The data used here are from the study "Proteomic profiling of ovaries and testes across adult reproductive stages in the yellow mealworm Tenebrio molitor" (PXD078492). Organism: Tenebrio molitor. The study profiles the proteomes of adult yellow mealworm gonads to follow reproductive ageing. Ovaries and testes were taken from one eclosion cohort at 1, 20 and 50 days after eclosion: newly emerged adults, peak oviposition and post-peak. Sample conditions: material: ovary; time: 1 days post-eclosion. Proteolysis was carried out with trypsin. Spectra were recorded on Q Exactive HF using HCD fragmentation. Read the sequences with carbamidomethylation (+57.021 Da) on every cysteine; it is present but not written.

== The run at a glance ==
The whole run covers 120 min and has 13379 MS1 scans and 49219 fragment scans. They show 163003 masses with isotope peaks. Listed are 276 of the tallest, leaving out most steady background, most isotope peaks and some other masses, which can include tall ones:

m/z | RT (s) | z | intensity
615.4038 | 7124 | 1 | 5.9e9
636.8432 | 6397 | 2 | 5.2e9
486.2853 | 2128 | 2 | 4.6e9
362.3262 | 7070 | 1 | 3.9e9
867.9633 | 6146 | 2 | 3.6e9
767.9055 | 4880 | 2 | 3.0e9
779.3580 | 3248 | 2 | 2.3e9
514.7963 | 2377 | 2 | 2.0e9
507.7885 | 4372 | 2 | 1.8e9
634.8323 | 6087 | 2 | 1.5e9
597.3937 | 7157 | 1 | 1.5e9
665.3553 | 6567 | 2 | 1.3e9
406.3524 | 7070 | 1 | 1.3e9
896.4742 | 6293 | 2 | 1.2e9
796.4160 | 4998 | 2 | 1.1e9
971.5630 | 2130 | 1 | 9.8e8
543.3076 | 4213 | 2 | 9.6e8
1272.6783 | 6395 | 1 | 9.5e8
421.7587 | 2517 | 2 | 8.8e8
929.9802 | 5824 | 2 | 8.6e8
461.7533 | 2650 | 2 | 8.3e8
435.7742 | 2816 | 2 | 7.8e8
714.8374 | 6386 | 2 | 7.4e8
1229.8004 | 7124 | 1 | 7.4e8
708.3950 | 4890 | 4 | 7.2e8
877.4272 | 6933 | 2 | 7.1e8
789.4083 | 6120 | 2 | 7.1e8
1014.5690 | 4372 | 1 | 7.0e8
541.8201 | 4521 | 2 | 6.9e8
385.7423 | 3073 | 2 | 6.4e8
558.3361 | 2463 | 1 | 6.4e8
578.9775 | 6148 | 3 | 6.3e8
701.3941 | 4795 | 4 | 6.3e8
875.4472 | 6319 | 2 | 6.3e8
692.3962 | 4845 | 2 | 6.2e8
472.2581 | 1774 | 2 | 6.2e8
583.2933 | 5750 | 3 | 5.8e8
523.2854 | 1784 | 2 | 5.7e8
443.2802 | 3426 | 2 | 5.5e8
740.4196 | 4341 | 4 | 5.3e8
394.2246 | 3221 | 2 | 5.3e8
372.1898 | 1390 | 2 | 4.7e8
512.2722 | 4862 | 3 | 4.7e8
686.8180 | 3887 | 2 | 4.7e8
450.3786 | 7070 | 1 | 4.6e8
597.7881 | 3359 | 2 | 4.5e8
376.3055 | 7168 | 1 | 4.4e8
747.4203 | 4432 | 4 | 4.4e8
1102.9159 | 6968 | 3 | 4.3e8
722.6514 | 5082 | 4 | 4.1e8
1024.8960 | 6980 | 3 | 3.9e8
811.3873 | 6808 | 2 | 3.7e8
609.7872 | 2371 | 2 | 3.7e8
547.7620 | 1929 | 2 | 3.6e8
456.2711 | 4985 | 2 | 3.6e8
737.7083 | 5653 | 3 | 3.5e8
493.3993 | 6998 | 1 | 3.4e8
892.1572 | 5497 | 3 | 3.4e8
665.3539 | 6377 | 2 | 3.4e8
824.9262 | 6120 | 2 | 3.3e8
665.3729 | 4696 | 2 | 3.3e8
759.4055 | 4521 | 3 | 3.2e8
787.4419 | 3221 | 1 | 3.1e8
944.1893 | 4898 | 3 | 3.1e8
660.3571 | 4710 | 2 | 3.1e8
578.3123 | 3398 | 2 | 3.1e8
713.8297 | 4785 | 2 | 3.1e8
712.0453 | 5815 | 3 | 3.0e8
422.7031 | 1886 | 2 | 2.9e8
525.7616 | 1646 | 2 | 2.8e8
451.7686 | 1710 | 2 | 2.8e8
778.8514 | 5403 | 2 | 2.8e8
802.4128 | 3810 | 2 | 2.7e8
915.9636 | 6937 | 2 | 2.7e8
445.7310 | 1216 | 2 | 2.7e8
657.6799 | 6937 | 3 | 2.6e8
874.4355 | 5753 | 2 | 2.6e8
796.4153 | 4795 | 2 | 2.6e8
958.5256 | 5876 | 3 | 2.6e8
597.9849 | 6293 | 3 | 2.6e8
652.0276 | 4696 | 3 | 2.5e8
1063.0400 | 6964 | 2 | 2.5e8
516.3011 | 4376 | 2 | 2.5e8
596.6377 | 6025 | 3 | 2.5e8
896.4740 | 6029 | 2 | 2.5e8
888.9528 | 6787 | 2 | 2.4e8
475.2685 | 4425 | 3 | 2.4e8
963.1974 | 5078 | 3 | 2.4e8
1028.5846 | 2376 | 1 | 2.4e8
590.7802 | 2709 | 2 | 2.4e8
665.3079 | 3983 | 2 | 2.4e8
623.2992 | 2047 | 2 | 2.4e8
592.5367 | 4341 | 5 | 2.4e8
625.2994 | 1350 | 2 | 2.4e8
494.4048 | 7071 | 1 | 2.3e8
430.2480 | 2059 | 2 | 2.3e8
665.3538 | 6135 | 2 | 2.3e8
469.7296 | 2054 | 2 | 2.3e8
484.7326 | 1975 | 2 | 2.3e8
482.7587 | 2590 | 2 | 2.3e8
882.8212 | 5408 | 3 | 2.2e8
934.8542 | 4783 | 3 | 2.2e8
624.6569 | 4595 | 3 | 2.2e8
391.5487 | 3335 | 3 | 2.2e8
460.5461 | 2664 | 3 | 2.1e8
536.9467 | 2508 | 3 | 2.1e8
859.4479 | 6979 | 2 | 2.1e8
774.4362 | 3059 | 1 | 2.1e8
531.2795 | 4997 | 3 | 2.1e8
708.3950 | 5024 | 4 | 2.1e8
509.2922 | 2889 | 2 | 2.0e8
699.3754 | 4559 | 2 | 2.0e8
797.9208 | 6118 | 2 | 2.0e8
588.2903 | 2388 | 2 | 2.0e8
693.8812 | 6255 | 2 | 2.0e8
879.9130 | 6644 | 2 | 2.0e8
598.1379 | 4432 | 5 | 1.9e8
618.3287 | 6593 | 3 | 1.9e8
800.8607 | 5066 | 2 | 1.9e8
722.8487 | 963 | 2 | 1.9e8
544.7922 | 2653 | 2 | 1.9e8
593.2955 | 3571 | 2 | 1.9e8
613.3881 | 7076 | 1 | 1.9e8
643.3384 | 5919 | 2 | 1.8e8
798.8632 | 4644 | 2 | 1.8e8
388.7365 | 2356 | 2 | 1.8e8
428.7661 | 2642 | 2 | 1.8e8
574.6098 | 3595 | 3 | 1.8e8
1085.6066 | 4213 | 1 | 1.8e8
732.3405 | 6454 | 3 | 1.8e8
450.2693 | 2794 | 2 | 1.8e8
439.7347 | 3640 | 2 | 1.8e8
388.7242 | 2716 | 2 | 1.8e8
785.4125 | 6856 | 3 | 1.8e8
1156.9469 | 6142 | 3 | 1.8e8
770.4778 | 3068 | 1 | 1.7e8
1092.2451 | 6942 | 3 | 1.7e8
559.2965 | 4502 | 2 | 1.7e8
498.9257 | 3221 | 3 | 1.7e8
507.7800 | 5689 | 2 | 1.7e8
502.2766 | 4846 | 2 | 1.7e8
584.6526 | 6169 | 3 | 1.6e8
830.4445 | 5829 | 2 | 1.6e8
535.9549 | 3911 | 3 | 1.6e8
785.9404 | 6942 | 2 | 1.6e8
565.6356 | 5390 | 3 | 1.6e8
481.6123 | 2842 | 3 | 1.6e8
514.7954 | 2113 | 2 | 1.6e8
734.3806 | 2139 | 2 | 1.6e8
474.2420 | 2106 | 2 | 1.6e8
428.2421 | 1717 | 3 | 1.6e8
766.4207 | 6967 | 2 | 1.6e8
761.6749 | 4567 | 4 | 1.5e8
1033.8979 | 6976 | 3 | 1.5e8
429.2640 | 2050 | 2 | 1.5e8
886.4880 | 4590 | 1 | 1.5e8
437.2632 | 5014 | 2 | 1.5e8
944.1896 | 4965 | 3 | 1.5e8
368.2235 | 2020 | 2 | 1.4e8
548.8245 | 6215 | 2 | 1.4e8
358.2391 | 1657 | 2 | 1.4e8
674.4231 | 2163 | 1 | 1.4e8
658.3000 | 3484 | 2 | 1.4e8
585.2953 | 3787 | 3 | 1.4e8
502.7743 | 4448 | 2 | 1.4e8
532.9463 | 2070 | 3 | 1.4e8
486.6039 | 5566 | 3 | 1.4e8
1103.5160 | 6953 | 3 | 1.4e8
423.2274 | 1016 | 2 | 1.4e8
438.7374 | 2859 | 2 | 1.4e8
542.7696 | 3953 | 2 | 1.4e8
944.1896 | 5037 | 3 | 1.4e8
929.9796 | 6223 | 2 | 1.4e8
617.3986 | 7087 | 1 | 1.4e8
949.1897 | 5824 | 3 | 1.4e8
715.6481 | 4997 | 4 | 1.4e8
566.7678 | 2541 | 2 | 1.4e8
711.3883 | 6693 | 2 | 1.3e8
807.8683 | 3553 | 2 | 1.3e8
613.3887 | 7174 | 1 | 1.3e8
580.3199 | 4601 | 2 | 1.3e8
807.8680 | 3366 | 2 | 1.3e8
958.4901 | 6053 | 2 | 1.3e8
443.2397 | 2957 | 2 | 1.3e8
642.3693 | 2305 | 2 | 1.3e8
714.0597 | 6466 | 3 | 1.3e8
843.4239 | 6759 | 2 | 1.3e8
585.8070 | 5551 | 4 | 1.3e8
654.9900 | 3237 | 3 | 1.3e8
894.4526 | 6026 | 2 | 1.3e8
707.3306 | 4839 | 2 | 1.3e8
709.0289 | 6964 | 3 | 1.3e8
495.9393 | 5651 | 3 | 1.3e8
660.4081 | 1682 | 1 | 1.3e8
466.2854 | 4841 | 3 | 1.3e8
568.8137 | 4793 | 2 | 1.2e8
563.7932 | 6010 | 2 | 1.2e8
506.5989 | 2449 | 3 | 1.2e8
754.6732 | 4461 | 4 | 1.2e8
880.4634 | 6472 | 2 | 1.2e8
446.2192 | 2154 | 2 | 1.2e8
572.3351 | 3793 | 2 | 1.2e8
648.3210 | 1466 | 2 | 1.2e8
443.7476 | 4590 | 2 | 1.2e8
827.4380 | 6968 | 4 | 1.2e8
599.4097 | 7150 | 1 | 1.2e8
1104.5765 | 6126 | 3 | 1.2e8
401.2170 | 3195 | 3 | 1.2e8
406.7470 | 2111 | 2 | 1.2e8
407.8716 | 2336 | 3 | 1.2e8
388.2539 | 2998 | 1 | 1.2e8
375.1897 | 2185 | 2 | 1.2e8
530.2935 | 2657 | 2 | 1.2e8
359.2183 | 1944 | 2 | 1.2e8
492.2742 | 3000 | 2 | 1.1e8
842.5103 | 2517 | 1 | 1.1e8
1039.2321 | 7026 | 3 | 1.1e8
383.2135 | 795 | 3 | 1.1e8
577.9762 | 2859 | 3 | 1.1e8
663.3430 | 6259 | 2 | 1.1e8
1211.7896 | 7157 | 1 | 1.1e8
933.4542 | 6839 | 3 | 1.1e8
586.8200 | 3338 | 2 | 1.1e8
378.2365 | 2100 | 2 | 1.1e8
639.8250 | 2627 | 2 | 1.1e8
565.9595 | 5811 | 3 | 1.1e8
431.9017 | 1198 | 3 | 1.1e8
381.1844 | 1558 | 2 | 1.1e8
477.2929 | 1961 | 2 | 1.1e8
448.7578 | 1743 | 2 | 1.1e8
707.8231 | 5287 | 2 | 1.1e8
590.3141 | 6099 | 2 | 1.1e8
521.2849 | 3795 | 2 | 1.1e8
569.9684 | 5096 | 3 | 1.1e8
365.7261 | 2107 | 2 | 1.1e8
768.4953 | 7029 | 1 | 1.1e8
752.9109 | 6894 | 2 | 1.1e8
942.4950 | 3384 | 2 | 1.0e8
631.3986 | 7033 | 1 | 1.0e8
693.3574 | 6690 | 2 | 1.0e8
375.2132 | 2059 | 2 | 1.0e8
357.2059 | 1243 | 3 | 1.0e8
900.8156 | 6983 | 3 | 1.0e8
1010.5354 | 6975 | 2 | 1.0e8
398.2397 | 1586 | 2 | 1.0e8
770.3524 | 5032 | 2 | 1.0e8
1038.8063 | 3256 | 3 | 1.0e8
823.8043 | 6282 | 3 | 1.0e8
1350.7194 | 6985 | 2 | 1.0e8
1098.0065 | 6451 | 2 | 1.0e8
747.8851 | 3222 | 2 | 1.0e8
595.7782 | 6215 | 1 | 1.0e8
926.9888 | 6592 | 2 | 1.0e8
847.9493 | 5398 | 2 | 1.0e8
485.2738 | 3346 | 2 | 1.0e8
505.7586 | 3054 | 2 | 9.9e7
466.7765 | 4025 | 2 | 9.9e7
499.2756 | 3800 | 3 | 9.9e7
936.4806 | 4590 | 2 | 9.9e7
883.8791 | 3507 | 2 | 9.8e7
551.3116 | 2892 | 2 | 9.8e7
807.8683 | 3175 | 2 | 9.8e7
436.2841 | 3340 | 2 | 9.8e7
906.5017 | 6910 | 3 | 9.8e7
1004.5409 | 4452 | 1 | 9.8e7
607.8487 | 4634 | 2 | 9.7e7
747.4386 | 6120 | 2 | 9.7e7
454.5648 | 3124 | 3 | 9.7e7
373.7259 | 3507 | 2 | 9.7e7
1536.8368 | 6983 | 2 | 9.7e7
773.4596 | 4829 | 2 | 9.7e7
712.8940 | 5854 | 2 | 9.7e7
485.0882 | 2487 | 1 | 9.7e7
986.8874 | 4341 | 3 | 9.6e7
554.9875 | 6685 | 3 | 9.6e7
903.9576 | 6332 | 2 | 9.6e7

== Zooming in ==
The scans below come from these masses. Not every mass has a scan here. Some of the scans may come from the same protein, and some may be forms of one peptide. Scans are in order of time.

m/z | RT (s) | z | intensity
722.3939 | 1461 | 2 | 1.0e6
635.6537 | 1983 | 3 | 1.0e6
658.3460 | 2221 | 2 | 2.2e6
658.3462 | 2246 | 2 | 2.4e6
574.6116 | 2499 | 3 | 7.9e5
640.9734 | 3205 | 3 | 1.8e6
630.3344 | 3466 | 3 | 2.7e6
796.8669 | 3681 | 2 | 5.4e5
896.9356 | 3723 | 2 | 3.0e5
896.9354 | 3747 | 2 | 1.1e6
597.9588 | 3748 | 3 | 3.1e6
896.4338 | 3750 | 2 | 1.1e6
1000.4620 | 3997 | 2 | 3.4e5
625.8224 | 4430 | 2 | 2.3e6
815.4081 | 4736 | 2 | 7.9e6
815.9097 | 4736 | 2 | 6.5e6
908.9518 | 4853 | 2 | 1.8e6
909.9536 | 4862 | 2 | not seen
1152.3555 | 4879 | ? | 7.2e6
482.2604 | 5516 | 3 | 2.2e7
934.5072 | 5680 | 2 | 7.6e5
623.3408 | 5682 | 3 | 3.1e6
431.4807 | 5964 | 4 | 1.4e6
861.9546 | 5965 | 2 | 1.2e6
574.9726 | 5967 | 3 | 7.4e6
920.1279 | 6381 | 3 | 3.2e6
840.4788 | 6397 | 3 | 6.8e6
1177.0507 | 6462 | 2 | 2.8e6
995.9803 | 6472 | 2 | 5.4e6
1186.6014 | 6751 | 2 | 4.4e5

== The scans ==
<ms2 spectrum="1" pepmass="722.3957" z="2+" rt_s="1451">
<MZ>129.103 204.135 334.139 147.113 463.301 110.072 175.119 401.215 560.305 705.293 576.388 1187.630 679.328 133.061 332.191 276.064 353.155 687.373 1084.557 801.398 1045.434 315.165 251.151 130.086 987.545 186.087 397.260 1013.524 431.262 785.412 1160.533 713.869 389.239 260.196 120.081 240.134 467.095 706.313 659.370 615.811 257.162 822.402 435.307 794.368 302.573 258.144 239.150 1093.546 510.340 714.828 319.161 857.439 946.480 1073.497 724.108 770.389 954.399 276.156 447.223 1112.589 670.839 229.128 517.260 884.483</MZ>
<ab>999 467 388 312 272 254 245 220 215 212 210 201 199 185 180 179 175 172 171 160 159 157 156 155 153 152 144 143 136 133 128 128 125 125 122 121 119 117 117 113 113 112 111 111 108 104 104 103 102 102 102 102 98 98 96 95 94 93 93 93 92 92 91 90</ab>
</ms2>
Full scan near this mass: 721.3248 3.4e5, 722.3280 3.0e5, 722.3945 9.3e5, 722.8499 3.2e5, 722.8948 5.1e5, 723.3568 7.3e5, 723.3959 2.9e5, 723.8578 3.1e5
Shortlist:
1. KQAESQLVEVQGK (0.99)
From: Myosin heavy chain, non-muscle (GEV33_013563, A0A8J6LDN7)
Assignments: 147.113 y1, 204.135 y2, 332.191 y3, 431.262 y4, 560.305 y5, 659.370 y6, 987.545 y9, 1187.630 y11, 257.162 b2, 785.412 b7, 884.483 b8, 1013.524 b9, 1112.589 b10, 129.103 y1-H2O, 130.086 y1-NH3, 315.165 y3-NH3, 239.150 b2-H2O, 240.134 b2-NH3, 713.869 p-NH3^2

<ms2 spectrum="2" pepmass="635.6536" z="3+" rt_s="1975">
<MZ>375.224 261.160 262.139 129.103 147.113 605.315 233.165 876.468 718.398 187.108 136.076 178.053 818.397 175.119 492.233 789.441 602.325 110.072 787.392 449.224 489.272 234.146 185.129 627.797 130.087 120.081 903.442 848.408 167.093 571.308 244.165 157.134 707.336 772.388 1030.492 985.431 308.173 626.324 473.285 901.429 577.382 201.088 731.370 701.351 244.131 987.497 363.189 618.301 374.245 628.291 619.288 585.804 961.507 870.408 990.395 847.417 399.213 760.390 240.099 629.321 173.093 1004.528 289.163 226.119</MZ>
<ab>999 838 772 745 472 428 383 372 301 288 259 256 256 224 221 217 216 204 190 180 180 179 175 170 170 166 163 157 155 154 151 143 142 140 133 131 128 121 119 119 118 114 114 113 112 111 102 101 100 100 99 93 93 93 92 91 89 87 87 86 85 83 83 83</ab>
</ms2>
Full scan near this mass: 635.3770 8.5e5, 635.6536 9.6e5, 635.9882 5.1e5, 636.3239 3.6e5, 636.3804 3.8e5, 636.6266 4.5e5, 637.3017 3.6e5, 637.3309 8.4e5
Shortlist:
1. KKAEDEAEQSAILEESK (0.99)
From: Myosin heavy chain, non-muscle (GEV33_013563, A0A8J6LDN7)
Assignments: 147.113 y1, 234.146 y2, 363.189 y3, 492.233 y4, 605.315 y5, 718.398 y6, 789.441 y7, 876.468 y8, 1004.528 y9, 129.103 b2^2, 701.351 b6, 772.388 b7, 901.429 b8, 130.087 y1-NH3, 173.093 y3-H2O^2, 987.497 y9-NH3

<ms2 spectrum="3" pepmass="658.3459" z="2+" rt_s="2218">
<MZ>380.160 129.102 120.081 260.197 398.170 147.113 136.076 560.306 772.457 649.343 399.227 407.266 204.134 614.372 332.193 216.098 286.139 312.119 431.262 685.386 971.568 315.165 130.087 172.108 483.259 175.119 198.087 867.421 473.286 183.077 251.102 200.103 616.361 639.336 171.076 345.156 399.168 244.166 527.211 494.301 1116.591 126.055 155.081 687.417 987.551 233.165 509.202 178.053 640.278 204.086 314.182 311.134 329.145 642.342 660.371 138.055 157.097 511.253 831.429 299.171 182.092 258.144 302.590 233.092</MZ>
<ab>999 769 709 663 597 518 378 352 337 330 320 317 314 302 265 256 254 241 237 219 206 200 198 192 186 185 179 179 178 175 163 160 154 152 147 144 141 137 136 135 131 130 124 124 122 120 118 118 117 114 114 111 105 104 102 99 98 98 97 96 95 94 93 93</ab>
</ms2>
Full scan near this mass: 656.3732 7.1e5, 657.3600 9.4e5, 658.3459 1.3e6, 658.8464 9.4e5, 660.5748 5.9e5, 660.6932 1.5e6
Relative to scan 1, this peptide measures about 128.10 Da lighter. Shared peaks include that scan's y1, y2, y3, y4, y5 and y9.
Shortlist:
1. QAESQLVEVQGK (0.99)
From: Myosin heavy chain, non-muscle (GEV33_013563, A0A8J6LDN7)
Assignments: 147.113 y1, 204.134 y2, 332.193 y3, 431.262 y4, 560.306 y5, 772.457 y7, 987.551 y9, 1116.591 y10, 200.103 b2, 329.145 b3, 129.102 y1-H2O, 130.087 y1-NH3, 314.182 y3-H2O, 315.165 y3-NH3, 642.342 y6-NH3, 182.092 b2-H2O, 183.077 b2-NH3, 311.134 b3-H2O, 312.119 b3-NH3, 398.170 b4-H2O, 527.211 b5-NH3, 867.421 b8-H2O, 172.108 a2, 649.343 p-H2O^2

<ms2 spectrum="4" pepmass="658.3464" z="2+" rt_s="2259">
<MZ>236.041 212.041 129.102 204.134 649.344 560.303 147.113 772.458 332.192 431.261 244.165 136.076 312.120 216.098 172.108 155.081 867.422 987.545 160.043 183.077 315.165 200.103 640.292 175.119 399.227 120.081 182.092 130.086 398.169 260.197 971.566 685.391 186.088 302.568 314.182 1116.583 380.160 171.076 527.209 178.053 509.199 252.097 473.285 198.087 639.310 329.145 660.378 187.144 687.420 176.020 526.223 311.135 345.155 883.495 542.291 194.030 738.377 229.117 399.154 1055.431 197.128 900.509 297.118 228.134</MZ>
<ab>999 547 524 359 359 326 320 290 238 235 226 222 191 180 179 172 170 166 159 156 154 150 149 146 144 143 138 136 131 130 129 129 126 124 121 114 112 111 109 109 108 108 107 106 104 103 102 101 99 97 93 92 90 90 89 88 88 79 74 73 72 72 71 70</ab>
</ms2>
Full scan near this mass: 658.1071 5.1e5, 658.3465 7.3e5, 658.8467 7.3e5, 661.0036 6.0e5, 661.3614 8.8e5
The same precursor as scan 3. Recurring here: scan 3's y1, y2, y3, y4, y5, y7, y9 and y10.
Shortlist:
1. QAESQLVEVQGK (0.99)
From: Myosin heavy chain, non-muscle (GEV33_013563, A0A8J6LDN7)
Assignments: 147.113 y1, 204.134 y2, 332.192 y3, 431.261 y4, 560.303 y5, 772.458 y7, 900.509 y8, 987.545 y9, 1116.583 y10, 200.103 b2, 329.145 b3, 129.102 y1-H2O, 130.086 y1-NH3, 314.182 y3-H2O, 315.165 y3-NH3, 542.291 y5-H2O, 883.495 y8-NH3, 182.092 b2-H2O, 183.077 b2-NH3, 311.135 b3-H2O, 312.120 b3-NH3, 398.169 b4-H2O, 399.154 b4-NH3, 526.223 b5-H2O, 527.209 b5-NH3, 639.310 b6-H2O, 640.292 b6-NH3, 738.377 b7-H2O, 867.422 b8-H2O, 172.108 a2, 649.344 p-H2O^2, 186.088 internal QG, 198.087 internal SQ-H2O, 216.098 internal SQ, 228.134 internal VQ, 229.117 internal VE

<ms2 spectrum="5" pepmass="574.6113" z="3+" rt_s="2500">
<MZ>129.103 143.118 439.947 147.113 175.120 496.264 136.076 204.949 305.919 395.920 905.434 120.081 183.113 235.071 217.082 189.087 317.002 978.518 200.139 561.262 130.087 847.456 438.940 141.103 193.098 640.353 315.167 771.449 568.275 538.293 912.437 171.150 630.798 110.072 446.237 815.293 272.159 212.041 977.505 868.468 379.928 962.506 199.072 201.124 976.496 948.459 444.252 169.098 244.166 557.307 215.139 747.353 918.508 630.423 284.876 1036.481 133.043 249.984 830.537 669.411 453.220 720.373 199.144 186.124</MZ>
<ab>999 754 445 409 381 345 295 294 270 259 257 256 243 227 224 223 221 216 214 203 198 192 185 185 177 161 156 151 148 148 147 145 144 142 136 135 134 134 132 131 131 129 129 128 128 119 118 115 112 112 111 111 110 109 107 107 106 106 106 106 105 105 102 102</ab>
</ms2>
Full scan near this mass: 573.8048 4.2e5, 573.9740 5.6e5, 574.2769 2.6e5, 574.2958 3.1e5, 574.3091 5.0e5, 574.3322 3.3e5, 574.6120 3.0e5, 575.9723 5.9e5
Shortlist:
1. QVSEQLMSEKDAAER selected as M+1 (0.99)
From: Myosin heavy chain, non-muscle (GEV33_013563, A0A8J6LDN7)
Assignments: 175.120 y1, 446.237 y4, 561.262 y5, 905.434 y8, 453.220 y8^2, 1036.481 y9, 747.353 y13^2, 315.167 b3, 630.798 y11-NH3^2, 200.139 a2, 568.275 p-H2O^3

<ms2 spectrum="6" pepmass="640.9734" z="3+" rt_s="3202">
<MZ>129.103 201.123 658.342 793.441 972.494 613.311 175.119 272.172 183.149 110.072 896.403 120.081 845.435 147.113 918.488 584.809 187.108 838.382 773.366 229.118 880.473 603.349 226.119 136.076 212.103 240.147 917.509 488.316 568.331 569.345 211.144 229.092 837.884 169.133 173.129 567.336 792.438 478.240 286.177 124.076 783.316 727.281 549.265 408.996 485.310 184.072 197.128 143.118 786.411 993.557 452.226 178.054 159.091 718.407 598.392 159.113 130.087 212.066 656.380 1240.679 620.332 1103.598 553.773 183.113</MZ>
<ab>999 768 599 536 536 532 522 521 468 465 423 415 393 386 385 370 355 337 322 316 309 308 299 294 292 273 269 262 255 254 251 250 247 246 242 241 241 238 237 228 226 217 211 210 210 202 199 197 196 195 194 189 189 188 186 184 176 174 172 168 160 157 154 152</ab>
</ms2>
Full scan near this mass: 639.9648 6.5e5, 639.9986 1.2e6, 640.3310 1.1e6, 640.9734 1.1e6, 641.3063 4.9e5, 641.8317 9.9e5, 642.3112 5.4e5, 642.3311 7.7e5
Shortlist:
1. NNFNDPATQAEWTQKR selected as M+1 (0.80)
From: Myosin heavy chain, non-muscle (GEV33_013563, A0A8J6LDN7), if the peptide is right
Assignments: 175.119 y1, 718.407 y5, 918.488 y7, 658.342 y11^2, 229.092 b2, 837.884 y14-NH3^2, 212.066 b2-NH3, 120.081 immonium F, 159.091 immonium W, 838.382 y14-NH3^2 isotope

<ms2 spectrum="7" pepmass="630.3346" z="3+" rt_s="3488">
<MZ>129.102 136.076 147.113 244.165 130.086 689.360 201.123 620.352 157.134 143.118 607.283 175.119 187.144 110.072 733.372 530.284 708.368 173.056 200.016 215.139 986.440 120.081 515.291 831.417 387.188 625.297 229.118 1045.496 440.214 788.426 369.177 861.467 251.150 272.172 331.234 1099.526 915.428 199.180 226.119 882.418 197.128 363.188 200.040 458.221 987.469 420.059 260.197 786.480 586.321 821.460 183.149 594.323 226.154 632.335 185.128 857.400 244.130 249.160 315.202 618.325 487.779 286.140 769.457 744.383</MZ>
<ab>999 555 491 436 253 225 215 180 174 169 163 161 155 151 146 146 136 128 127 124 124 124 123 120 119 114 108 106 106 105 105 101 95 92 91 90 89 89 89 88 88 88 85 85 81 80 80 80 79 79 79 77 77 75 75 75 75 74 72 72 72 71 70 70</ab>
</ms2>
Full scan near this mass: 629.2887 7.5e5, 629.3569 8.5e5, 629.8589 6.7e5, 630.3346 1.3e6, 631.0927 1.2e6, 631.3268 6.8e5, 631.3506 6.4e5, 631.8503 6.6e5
Shortlist:
1. KVETEVNDLKEQLSEK (0.90)
From: Myosin heavy chain, non-muscle (GEV33_013563, A0A8J6LDN7)
Assignments: 147.113 y1, 363.188 y3, 733.372 y6, 861.467 y7, 487.779 y8^2, 831.417 y14^2, 458.221 b8^2, 129.102 y1-H2O, 130.086 y1-NH3, 586.321 y5-H2O

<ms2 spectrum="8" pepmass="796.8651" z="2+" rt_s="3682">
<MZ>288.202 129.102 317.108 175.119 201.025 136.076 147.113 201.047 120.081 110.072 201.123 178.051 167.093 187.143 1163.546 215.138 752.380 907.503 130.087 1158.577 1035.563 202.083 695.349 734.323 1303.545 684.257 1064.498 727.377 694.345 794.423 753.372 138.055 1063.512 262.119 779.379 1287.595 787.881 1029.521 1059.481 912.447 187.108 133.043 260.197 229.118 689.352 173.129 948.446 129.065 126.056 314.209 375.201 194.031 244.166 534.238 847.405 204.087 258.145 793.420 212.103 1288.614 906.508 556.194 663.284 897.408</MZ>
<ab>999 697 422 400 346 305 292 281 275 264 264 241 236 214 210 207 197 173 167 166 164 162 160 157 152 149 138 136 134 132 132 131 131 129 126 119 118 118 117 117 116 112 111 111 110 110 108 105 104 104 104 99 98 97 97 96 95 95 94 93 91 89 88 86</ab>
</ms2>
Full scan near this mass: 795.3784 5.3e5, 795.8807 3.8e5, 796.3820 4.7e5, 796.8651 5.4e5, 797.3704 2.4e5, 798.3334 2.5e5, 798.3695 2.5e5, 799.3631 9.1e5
Shortlist:
1. SNDLSQTLAEEEEK (0.99)
From: Myosin heavy chain, non-muscle (GEV33_013563, A0A8J6LDN7)
Assignments: 147.113 y1, 534.238 y4, 663.284 y5, 734.323 y6, 847.405 y7, 948.446 y8, 1163.546 y10, 202.083 b2, 317.108 b3, 1059.481 b10, 129.102 y1-H2O, 130.087 y1-NH3, 258.145 y2-H2O, 912.447 b9-H2O

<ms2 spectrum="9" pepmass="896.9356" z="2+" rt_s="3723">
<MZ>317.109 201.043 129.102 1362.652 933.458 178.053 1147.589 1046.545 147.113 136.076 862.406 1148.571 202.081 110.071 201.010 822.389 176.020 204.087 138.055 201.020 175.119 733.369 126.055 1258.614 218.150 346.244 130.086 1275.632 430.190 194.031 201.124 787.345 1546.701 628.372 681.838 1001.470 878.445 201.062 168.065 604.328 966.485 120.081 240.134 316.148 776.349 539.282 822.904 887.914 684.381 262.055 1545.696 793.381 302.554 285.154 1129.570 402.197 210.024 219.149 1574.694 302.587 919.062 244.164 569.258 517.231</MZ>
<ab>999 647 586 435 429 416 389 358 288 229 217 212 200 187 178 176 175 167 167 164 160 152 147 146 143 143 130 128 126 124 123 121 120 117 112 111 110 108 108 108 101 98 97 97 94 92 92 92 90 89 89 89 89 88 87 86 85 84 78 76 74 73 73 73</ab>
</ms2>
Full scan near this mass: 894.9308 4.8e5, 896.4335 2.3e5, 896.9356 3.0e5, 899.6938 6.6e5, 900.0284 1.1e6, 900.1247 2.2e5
Shortlist:
1. SNDLSQTLAEEEEKAK selected as M+1 (0.99)
From: Myosin heavy chain, non-muscle (GEV33_013563, A0A8J6LDN7)
Assignments: 147.113 y1, 218.150 y2, 346.244 y3, 604.328 y5, 733.369 y6, 862.406 y7, 933.458 y8, 1046.545 y9, 1147.589 y10, 1275.632 y11, 1362.652 y12, 681.838 y12^2, 202.081 b2, 317.109 b3, 430.190 b4, 517.231 b5, 1574.694 b14, 129.102 y1-H2O, 130.086 y1-NH3, 201.124 y2-NH3, 1129.570 y10-H2O, 1258.614 y11-NH3, 402.197 a4, 887.914 p-NH3^2, 316.148 internal DLS

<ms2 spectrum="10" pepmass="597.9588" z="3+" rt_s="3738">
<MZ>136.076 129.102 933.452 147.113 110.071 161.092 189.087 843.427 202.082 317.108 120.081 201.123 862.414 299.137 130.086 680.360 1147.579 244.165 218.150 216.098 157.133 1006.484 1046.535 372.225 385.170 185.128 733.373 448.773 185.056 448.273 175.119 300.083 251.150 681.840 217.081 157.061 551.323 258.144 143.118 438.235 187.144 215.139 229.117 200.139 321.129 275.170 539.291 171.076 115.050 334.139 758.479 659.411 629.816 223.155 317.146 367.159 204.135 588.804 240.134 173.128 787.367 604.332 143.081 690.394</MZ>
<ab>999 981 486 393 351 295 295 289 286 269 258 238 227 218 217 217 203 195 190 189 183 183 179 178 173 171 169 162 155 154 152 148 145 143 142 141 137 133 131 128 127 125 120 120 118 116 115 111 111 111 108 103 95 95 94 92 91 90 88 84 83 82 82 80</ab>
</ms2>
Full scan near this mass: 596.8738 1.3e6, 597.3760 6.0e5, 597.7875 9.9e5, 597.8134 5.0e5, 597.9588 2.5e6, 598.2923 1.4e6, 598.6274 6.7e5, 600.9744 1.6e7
Relative to scan 8, the neutral mass is about 199.14 Da heavier. The peaks in common include that scan's b2, b3 and y1. Moved by the same mass: that scan's y4 to 733.373 (y6 here), y5 to 862.414 (y7 here), y6 to 933.452 (y8 here), y7 to 1046.535 (y9 here), y8 to 1147.579 (y10 here).
Shortlist:
1. SNDLSQTLAEEEEKAK (0.99)
From: Myosin heavy chain, non-muscle (GEV33_013563, A0A8J6LDN7)
Assignments: 147.113 y1, 218.150 y2, 604.332 y5, 733.373 y6, 862.414 y7, 933.452 y8, 1046.535 y9, 1147.579 y10, 681.840 y12^2, 202.082 b2, 317.108 b3, 129.102 y1-H2O, 130.086 y1-NH3, 200.139 y2-H2O, 201.123 y2-NH3, 629.816 y11-NH3^2, 185.056 b2-NH3, 300.083 b3-NH3, 299.137 internal SQT-H2O, 317.146 internal SQT

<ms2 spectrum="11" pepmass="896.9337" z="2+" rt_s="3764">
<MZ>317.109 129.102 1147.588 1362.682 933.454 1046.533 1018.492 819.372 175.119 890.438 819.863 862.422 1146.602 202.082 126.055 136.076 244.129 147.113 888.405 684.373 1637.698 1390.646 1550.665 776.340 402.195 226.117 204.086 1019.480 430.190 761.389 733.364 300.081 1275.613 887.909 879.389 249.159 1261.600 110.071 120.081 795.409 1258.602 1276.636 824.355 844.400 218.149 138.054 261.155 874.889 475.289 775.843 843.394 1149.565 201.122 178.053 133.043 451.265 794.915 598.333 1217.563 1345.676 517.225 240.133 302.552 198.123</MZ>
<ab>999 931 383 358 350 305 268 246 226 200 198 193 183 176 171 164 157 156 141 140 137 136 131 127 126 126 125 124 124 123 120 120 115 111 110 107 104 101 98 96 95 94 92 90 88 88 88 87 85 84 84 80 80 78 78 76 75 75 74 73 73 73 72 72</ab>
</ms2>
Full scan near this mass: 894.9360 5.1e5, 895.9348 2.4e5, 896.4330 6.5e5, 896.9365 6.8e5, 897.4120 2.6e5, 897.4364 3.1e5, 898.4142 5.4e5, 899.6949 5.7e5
Shortlist:
1. SNDLSQTLAEEEEKAK selected as M+1 (0.99)
From: Myosin heavy chain, non-muscle (GEV33_013563, A0A8J6LDN7)
Assignments: 147.113 y1, 218.149 y2, 475.289 y4, 733.364 y6, 862.422 y7, 933.454 y8, 1046.533 y9, 1147.588 y10, 1362.682 y12, 202.082 b2, 317.109 b3, 430.190 b4, 517.225 b5, 129.102 y1-H2O, 201.122 y2-NH3, 844.400 y7-H2O, 1258.602 y11-NH3, 300.081 b3-NH3, 402.195 a4, 887.909 p-NH3^2, 888.405 p-NH3^2 isotope

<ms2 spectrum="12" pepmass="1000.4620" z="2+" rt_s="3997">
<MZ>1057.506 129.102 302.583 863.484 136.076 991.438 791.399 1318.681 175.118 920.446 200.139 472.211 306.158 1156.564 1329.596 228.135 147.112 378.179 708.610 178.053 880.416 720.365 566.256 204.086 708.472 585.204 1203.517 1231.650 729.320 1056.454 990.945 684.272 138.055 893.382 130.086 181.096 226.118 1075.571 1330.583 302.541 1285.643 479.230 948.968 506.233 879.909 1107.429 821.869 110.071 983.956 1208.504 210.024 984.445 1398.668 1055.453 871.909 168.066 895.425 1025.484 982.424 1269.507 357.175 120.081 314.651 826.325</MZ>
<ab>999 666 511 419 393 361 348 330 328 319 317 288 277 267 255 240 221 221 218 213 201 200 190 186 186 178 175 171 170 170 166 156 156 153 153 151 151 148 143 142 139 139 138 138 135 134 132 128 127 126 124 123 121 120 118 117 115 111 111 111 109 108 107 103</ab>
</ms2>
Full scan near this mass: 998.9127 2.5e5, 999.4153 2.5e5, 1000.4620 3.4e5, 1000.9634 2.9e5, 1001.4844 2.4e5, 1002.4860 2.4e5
Shortlist:
1. NLEDENQVHEATLAEMR selected as M+1 (0.99)
From: Myosin heavy chain, non-muscle (GEV33_013563, A0A8J6LDN7)
Assignments: 175.118 y1, 306.158 y2, 506.233 y4, 720.365 y6, 791.399 y7, 920.446 y8, 1057.506 y9, 1156.564 y10, 1398.668 y12, 821.869 y14^2, 228.135 b2, 357.175 b3, 472.211 b4, 1208.504 b10, 826.325 b7-NH3, 200.139 a2, 990.945 p-H2O^2, 991.438 p-NH3^2, 479.230 internal NQVH, 110.071 immonium H

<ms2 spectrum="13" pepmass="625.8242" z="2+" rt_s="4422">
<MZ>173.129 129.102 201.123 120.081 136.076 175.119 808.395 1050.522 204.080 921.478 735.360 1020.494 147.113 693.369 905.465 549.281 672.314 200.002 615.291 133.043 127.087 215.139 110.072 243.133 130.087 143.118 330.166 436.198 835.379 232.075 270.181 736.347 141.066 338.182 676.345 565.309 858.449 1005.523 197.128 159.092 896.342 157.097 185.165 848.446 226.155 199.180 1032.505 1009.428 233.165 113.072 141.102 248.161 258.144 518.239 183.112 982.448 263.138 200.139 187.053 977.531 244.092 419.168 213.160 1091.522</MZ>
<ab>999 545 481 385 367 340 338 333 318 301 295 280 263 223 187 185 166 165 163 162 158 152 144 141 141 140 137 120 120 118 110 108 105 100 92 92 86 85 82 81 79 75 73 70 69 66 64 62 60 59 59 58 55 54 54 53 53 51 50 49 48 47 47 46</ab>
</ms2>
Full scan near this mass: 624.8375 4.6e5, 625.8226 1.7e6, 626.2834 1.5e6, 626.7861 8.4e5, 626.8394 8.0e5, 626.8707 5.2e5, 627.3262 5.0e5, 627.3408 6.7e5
Shortlist:
1. SLELDQNLYR (0.99)
From: Myosin heavy chain, non-muscle (GEV33_013563, A0A8J6LDN7)
Assignments: 175.119 y1, 338.182 y2, 565.309 y4, 693.369 y5, 808.395 y6, 921.478 y7, 1050.522 y8, 201.123 b2, 330.166 b3, 676.345 y5-NH3, 1032.505 y8-H2O, 183.112 b2-H2O, 173.129 a2, 136.076 immonium Y

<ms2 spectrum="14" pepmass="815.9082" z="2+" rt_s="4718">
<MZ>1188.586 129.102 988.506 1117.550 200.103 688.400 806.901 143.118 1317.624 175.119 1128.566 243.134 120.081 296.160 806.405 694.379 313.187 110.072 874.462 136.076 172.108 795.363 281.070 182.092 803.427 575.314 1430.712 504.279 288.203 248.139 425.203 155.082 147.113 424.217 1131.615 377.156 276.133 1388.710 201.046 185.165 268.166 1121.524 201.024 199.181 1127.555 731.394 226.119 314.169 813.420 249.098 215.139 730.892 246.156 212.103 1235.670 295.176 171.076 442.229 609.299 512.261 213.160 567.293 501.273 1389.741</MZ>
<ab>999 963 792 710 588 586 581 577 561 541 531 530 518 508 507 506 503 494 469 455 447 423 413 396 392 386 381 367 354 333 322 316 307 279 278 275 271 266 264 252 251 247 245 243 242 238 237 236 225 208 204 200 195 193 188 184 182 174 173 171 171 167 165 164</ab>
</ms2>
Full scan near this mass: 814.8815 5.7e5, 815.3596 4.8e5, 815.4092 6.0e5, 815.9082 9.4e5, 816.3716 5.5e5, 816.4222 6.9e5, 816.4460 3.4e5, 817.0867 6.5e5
Shortlist:
1. QALEAENADLASELR selected as M+1 (0.99)
From: Myosin heavy chain, non-muscle (GEV33_013563, A0A8J6LDN7)
Assignments: 175.119 y1, 288.203 y2, 504.279 y4, 575.314 y5, 688.400 y6, 803.427 y7, 874.462 y8, 988.506 y9, 1117.550 y10, 1188.586 y11, 1317.624 y12, 1430.712 y13, 200.103 b2, 313.187 b3, 442.229 b4, 182.092 b2-H2O, 295.176 b3-H2O, 296.160 b3-NH3, 424.217 b4-H2O, 425.203 b4-NH3, 172.108 a2, 806.405 p-H2O^2, 806.901 p-NH3^2, 215.139 internal LE-CO, 243.134 internal LE, 314.169 internal ALE

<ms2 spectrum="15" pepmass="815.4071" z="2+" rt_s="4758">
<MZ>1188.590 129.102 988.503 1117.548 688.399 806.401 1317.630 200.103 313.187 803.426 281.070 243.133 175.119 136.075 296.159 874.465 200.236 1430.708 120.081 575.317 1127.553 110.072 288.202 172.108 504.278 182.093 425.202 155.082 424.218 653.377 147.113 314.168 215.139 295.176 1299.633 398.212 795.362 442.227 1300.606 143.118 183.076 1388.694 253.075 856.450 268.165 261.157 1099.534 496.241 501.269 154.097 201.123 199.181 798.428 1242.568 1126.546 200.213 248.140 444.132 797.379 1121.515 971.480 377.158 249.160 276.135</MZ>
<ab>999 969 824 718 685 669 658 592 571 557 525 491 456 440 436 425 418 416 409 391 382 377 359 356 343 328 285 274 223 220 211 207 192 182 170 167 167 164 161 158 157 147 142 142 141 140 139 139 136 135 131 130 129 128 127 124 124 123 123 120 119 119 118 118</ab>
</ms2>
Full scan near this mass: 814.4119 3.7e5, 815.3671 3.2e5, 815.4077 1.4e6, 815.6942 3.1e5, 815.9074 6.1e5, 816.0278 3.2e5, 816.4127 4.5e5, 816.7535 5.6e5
Shortlist:
1. QALEAENADLASELR (0.99)
From: Myosin heavy chain, non-muscle (GEV33_013563, A0A8J6LDN7)
Assignments: 175.119 y1, 288.202 y2, 504.278 y4, 575.317 y5, 688.399 y6, 803.426 y7, 874.465 y8, 988.503 y9, 1117.548 y10, 1188.590 y11, 1317.630 y12, 1430.708 y13, 200.103 b2, 313.187 b3, 442.227 b4, 1126.546 b11, 856.450 y8-H2O, 971.480 y9-NH3, 1099.534 y10-H2O, 1299.633 y12-H2O, 1300.606 y12-NH3, 182.093 b2-H2O, 183.076 b2-NH3, 295.176 b3-H2O, 296.159 b3-NH3, 424.218 b4-H2O, 425.202 b4-NH3, 496.241 b5-NH3, 172.108 a2, 806.401 p-H2O^2, 215.139 internal LE-CO, 243.133 internal LE

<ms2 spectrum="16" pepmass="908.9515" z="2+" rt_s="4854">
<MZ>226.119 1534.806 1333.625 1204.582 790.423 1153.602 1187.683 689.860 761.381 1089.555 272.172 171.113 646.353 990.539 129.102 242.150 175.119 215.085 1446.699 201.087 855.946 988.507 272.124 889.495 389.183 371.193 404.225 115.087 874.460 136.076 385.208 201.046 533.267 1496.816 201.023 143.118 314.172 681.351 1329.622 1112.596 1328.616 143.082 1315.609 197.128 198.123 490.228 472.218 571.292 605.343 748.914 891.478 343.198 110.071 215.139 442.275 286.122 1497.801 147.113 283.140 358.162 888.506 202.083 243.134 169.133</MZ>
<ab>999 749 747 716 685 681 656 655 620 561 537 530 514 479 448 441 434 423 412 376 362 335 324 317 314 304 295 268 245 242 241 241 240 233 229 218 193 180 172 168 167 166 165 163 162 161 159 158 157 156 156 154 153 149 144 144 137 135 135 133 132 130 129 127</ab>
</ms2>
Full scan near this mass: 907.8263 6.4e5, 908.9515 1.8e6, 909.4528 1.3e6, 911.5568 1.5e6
Shortlist:
1. VAAELEDTNIDLETQR (0.99)
From: Myosin heavy chain, non-muscle (GEV33_013563, A0A8J6LDN7)
Assignments: 175.119 y1, 404.225 y3, 533.267 y4, 646.353 y5, 761.381 y6, 874.460 y7, 988.507 y8, 1089.555 y9, 1204.582 y10, 1333.625 y11, 1446.699 y12, 171.113 b2, 242.150 b3, 371.193 b4, 1315.609 y11-H2O, 143.118 a2, 343.198 a4, 272.124 internal AAE, 314.172 internal AEL, 358.162 internal LED, 385.208 internal AAEL

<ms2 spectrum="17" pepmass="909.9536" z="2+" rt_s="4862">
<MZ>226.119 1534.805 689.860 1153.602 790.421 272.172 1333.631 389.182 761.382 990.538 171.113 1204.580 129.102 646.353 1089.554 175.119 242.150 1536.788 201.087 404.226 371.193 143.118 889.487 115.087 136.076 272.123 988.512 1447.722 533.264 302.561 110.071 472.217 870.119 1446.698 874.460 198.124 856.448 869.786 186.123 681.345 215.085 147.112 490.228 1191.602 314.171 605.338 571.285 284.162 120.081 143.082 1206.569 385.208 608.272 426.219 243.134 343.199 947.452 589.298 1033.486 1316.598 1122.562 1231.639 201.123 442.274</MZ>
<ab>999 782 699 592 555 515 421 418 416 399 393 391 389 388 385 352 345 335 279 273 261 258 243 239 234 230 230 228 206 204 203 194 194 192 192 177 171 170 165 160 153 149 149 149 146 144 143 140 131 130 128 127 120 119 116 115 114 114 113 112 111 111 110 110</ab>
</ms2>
Shortlist:
1. VAAELEDTNIDLETQR selected as M+2 (0.99)
From: Myosin heavy chain, non-muscle (GEV33_013563, A0A8J6LDN7)
Assignments: 175.119 y1, 404.226 y3, 533.264 y4, 646.353 y5, 761.382 y6, 874.460 y7, 988.512 y8, 1089.554 y9, 1204.580 y10, 1333.631 y11, 1446.698 y12, 171.113 b2, 242.150 b3, 371.193 b4, 856.448 y7-H2O, 1316.598 y11-NH3, 143.118 a2, 343.199 a4, 272.123 internal AAE, 314.171 internal AEL, 385.208 internal AAEL

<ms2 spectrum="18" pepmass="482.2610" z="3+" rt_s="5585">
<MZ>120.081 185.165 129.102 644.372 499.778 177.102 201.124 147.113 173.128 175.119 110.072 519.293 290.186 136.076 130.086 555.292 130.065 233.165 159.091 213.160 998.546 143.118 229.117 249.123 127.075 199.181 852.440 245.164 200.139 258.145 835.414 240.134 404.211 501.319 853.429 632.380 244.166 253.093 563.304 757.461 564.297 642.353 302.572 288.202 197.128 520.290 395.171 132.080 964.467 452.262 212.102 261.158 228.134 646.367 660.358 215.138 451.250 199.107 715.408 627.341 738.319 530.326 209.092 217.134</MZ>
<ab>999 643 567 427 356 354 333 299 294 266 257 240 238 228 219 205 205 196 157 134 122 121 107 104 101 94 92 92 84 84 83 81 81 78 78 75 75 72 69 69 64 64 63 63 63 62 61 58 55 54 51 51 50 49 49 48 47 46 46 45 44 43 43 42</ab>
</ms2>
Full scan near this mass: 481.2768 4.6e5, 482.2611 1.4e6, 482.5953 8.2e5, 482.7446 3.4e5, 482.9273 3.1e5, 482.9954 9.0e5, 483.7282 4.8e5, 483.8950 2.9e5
Shortlist:
1. KQAESQLVEVQ(deam)GK (0.20)
2. LTVPNTDGKLEEK selected as M+1 (0.15)
From: Myosin heavy chain, non-muscle (GEV33_013563, A0A8J6LDN7), if the peptide is right
Assignments (first sequence): 147.113 y1, 660.358 y6, 451.250 y8^2, 129.102 y1-H2O, 130.086 y1-NH3, 642.353 y6-H2O, 240.134 b2-NH3, 120.081 b2-H2O^2

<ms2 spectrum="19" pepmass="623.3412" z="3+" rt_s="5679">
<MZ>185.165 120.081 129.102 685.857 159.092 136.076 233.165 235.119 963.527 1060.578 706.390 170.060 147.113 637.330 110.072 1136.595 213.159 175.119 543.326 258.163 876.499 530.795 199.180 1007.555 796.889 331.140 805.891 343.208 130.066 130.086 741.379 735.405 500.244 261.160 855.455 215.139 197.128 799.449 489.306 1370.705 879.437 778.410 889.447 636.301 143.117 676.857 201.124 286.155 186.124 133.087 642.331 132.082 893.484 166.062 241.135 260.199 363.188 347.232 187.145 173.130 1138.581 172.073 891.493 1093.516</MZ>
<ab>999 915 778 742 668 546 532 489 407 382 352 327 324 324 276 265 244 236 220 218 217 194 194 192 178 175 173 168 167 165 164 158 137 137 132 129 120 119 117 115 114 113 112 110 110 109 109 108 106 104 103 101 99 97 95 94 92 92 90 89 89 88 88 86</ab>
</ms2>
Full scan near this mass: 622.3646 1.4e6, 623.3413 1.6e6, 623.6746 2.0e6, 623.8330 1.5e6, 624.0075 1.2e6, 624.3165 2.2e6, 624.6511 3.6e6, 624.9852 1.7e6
Shortlist:
1. LVWVPHESQGFVAASIK (0.99)
From: Myosin heavy chain, non-muscle (GEV33_013563, A0A8J6LDN7)
Assignments: 147.113 y1, 260.199 y2, 347.232 y3, 489.306 y5, 1007.555 y10, 1136.595 y11, 637.330 y12^2, 1370.705 y13, 685.857 y13^2, 213.159 b2, 129.102 y1-H2O, 130.086 y1-NH3, 201.124 y4-NH3^2, 676.857 y13-H2O^2, 185.165 a2, 110.072 immonium H, 120.081 immonium F, 159.092 immonium W

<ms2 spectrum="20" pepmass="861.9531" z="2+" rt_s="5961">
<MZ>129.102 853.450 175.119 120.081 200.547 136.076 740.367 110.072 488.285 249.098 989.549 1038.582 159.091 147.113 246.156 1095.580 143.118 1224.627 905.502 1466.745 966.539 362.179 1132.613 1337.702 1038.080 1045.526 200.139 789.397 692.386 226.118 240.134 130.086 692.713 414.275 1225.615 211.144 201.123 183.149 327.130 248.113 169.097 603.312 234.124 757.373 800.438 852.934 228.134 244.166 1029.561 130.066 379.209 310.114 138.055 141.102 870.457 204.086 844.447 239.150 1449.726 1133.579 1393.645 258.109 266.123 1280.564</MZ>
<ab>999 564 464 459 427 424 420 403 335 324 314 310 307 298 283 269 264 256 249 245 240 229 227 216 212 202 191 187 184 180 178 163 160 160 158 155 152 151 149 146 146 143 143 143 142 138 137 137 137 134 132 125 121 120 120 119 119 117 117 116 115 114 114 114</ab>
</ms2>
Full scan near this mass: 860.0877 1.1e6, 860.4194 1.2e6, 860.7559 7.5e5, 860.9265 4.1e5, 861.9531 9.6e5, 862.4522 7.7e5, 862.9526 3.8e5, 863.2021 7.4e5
Shortlist:
1. KQELEEILHDLEAR (0.99)
From: Myosin heavy chain, non-muscle (GEV33_013563, A0A8J6LDN7)
Assignments: 175.119 y1, 246.156 y2, 488.285 y4, 603.312 y5, 740.367 y6, 853.450 y7, 966.539 y8, 1095.580 y9, 1224.627 y10, 1337.702 y11, 1466.745 y12, 757.373 b6, 870.457 b7, 1449.726 y12-NH3, 789.397 y13-NH3^2, 239.150 b2-H2O, 240.134 b2-NH3, 852.934 p-H2O^2, 110.072 immonium H

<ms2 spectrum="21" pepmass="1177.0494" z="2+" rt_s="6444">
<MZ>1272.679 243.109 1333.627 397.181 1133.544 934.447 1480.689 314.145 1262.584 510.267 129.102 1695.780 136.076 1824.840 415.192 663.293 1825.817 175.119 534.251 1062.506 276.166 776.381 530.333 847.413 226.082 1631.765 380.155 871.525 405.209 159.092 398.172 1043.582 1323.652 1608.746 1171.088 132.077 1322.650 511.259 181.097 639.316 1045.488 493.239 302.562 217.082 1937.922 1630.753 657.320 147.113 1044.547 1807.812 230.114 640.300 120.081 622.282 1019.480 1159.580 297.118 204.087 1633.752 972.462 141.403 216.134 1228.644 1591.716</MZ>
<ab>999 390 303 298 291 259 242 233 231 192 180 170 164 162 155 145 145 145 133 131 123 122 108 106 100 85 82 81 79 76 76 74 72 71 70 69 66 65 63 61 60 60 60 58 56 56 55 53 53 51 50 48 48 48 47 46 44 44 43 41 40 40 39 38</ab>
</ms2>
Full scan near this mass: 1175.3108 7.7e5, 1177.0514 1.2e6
Shortlist:
1. NQATIESQFAEAQSALEEETR selected as M+1 (0.99)
From: Myosin heavy chain, non-muscle (GEV33_013563, A0A8J6LDN7)
Assignments: 175.119 y1, 276.166 y2, 405.209 y3, 534.251 y4, 663.293 y5, 776.381 y6, 847.413 y7, 934.447 y8, 1062.506 y9, 1133.544 y10, 1262.584 y11, 1333.627 y12, 1480.689 y13, 1608.746 y14, 1695.780 y15, 1937.922 y17, 243.109 b2, 314.145 b3, 415.192 b4, 657.320 b6, 1019.480 b9, 1045.488 y9-NH3, 1591.716 y14-NH3, 226.082 b2-NH3, 297.118 b3-NH3, 397.181 b4-H2O, 510.267 b5-H2O, 217.082 internal ES, 120.081 immonium F

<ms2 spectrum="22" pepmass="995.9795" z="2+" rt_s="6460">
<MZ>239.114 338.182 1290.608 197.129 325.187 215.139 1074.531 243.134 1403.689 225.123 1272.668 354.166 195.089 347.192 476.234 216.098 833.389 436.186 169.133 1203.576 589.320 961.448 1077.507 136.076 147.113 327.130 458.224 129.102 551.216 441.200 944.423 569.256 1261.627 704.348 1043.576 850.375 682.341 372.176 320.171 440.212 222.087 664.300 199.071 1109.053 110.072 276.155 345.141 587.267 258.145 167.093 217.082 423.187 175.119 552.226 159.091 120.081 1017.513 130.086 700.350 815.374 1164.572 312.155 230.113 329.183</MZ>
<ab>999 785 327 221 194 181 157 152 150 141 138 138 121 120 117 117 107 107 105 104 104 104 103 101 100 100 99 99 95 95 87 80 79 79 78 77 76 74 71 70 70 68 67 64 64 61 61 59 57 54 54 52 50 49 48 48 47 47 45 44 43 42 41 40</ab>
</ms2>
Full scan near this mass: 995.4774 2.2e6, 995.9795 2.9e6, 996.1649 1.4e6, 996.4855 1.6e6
Shortlist:
1. ELESQLSELQEDLEAEK selected as M+1 (0.99)
From: Myosin heavy chain, non-muscle (GEV33_013563, A0A8J6LDN7)
Assignments: 147.113 y1, 276.155 y2, 347.192 y3, 476.234 y4, 589.320 y5, 704.348 y6, 833.389 y7, 961.448 y8, 1074.531 y9, 1203.576 y10, 1290.608 y11, 1403.689 y12, 243.134 b2, 372.176 b3, 587.267 b5, 700.350 b6, 129.102 y1-H2O, 130.086 y1-NH3, 258.145 y2-H2O, 329.183 y3-H2O, 458.224 y4-H2O, 815.374 y7-H2O, 944.423 y8-NH3, 225.123 b2-H2O, 354.166 b3-H2O, 441.200 b4-H2O, 569.256 b5-H2O, 682.341 b6-H2O, 215.139 a2, 327.130 internal ESQ-H2O, 345.141 internal ESQ

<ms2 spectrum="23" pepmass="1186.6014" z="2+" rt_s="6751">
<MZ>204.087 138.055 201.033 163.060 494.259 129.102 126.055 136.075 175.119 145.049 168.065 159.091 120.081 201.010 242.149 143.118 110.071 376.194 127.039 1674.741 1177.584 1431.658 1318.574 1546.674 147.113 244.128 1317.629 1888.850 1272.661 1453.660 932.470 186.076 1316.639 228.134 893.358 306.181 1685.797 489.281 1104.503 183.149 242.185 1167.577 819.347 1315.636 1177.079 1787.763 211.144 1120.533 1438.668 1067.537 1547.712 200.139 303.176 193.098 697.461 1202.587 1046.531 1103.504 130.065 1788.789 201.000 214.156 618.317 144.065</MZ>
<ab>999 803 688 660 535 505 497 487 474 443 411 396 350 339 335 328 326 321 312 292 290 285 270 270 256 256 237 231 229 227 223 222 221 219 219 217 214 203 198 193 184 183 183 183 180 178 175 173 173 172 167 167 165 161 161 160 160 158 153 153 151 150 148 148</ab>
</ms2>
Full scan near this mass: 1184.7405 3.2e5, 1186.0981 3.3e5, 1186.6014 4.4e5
Shortlist:
1. KLQLTIQDLEEQLEEEEGAR selected as M+1 (0.90)
From: Myosin heavy chain, non-muscle (GEV33_013563, A0A8J6LDN7)
Assignments: 175.119 y1, 303.176 y3, 819.347 y7, 1318.574 y11, 1431.658 y12, 1546.674 y13, 1674.741 y14, 242.185 b2, 697.461 b6, 1177.584 p-NH3^2

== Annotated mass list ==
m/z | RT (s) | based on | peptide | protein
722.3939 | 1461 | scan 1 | KQAESQLVEVQGK | Myosin heavy chain, non-muscle (A0A8J6LDN7)
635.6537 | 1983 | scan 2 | KKAEDEAEQSAILEESK | Myosin heavy chain, non-muscle (A0A8J6LDN7)
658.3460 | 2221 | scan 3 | QAESQLVEVQGK | Myosin heavy chain, non-muscle (A0A8J6LDN7)
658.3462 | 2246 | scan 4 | QAESQLVEVQGK | Myosin heavy chain, non-muscle (A0A8J6LDN7)
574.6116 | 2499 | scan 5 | QVSEQLMSEKDAAER selected as M+1 | Myosin heavy chain, non-muscle (A0A8J6LDN7)
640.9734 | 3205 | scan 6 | NNFNDPATQAEWTQKR selected as M+1 (uncertain) | Myosin heavy chain, non-muscle (A0A8J6LDN7), if the peptide is right
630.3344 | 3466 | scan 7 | KVETEVNDLKEQLSEK | Myosin heavy chain, non-muscle (A0A8J6LDN7)
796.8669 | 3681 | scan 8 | SNDLSQTLAEEEEK | Myosin heavy chain, non-muscle (A0A8J6LDN7)
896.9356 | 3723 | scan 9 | SNDLSQTLAEEEEKAK selected as M+1 | Myosin heavy chain, non-muscle (A0A8J6LDN7)
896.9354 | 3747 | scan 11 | SNDLSQTLAEEEEKAK selected as M+1 | Myosin heavy chain, non-muscle (A0A8J6LDN7)
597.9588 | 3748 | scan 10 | SNDLSQTLAEEEEKAK | Myosin heavy chain, non-muscle (A0A8J6LDN7)
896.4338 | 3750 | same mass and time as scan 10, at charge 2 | SNDLSQTLAEEEEKAK | Myosin heavy chain, non-muscle (A0A8J6LDN7)
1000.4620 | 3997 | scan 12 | NLEDENQVHEATLAEMR selected as M+1 | Myosin heavy chain, non-muscle (A0A8J6LDN7)
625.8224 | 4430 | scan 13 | SLELDQNLYR | Myosin heavy chain, non-muscle (A0A8J6LDN7)
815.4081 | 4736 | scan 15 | QALEAENADLASELR | Myosin heavy chain, non-muscle (A0A8J6LDN7)
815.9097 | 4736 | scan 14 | QALEAENADLASELR selected as M+1 | Myosin heavy chain, non-muscle (A0A8J6LDN7)
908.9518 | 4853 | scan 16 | VAAELEDTNIDLETQR | Myosin heavy chain, non-muscle (A0A8J6LDN7)
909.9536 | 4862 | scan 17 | VAAELEDTNIDLETQR selected as M+2 | Myosin heavy chain, non-muscle (A0A8J6LDN7)
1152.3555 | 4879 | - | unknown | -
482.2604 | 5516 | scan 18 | KQAESQLVEVQ(deam)GK (only a guess) | Myosin heavy chain, non-muscle (A0A8J6LDN7), if the peptide is right
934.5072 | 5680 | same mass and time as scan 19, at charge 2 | LVWVPHESQGFVAASIK | Myosin heavy chain, non-muscle (A0A8J6LDN7)
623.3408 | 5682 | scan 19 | LVWVPHESQGFVAASIK | Myosin heavy chain, non-muscle (A0A8J6LDN7)
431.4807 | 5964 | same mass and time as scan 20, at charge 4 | KQELEEILHDLEAR | Myosin heavy chain, non-muscle (A0A8J6LDN7)
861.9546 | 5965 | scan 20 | KQELEEILHDLEAR | Myosin heavy chain, non-muscle (A0A8J6LDN7)
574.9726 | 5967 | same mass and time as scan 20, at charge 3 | KQELEEILHDLEAR | Myosin heavy chain, non-muscle (A0A8J6LDN7)
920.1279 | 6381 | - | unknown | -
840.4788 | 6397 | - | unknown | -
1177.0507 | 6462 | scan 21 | NQATIESQFAEAQSALEEETR selected as M+1 | Myosin heavy chain, non-muscle (A0A8J6LDN7)
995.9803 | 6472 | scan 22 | ELESQLSELQEDLEAEK selected as M+1 | Myosin heavy chain, non-muscle (A0A8J6LDN7)
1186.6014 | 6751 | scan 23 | KLQLTIQDLEEQLEEEEGAR selected as M+1 | Myosin heavy chain, non-muscle (A0A8J6LDN7)

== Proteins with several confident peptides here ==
- Scans 1, 2, 3, 4, 5, 7, 8, 9, 10, 11, 12, 13, 14, 15, 16, 17, 19, 20, 21, 22 and 23: 16 peptides of Myosin heavy chain, non-muscle (GEV33_013563, A0A8J6LDN7). These scans cover residues 143-159, 1210-1219, 1374-1387, 1404-1423, 1465-1480, 1516-1531, 1572-1588, 1639-1655, 1684-1698, 1712-1724, 1766-1786, 1835-1851, 1882-1897 and 1919-1933 of its 2431 residues. Scans 6 and 18 may belong here too.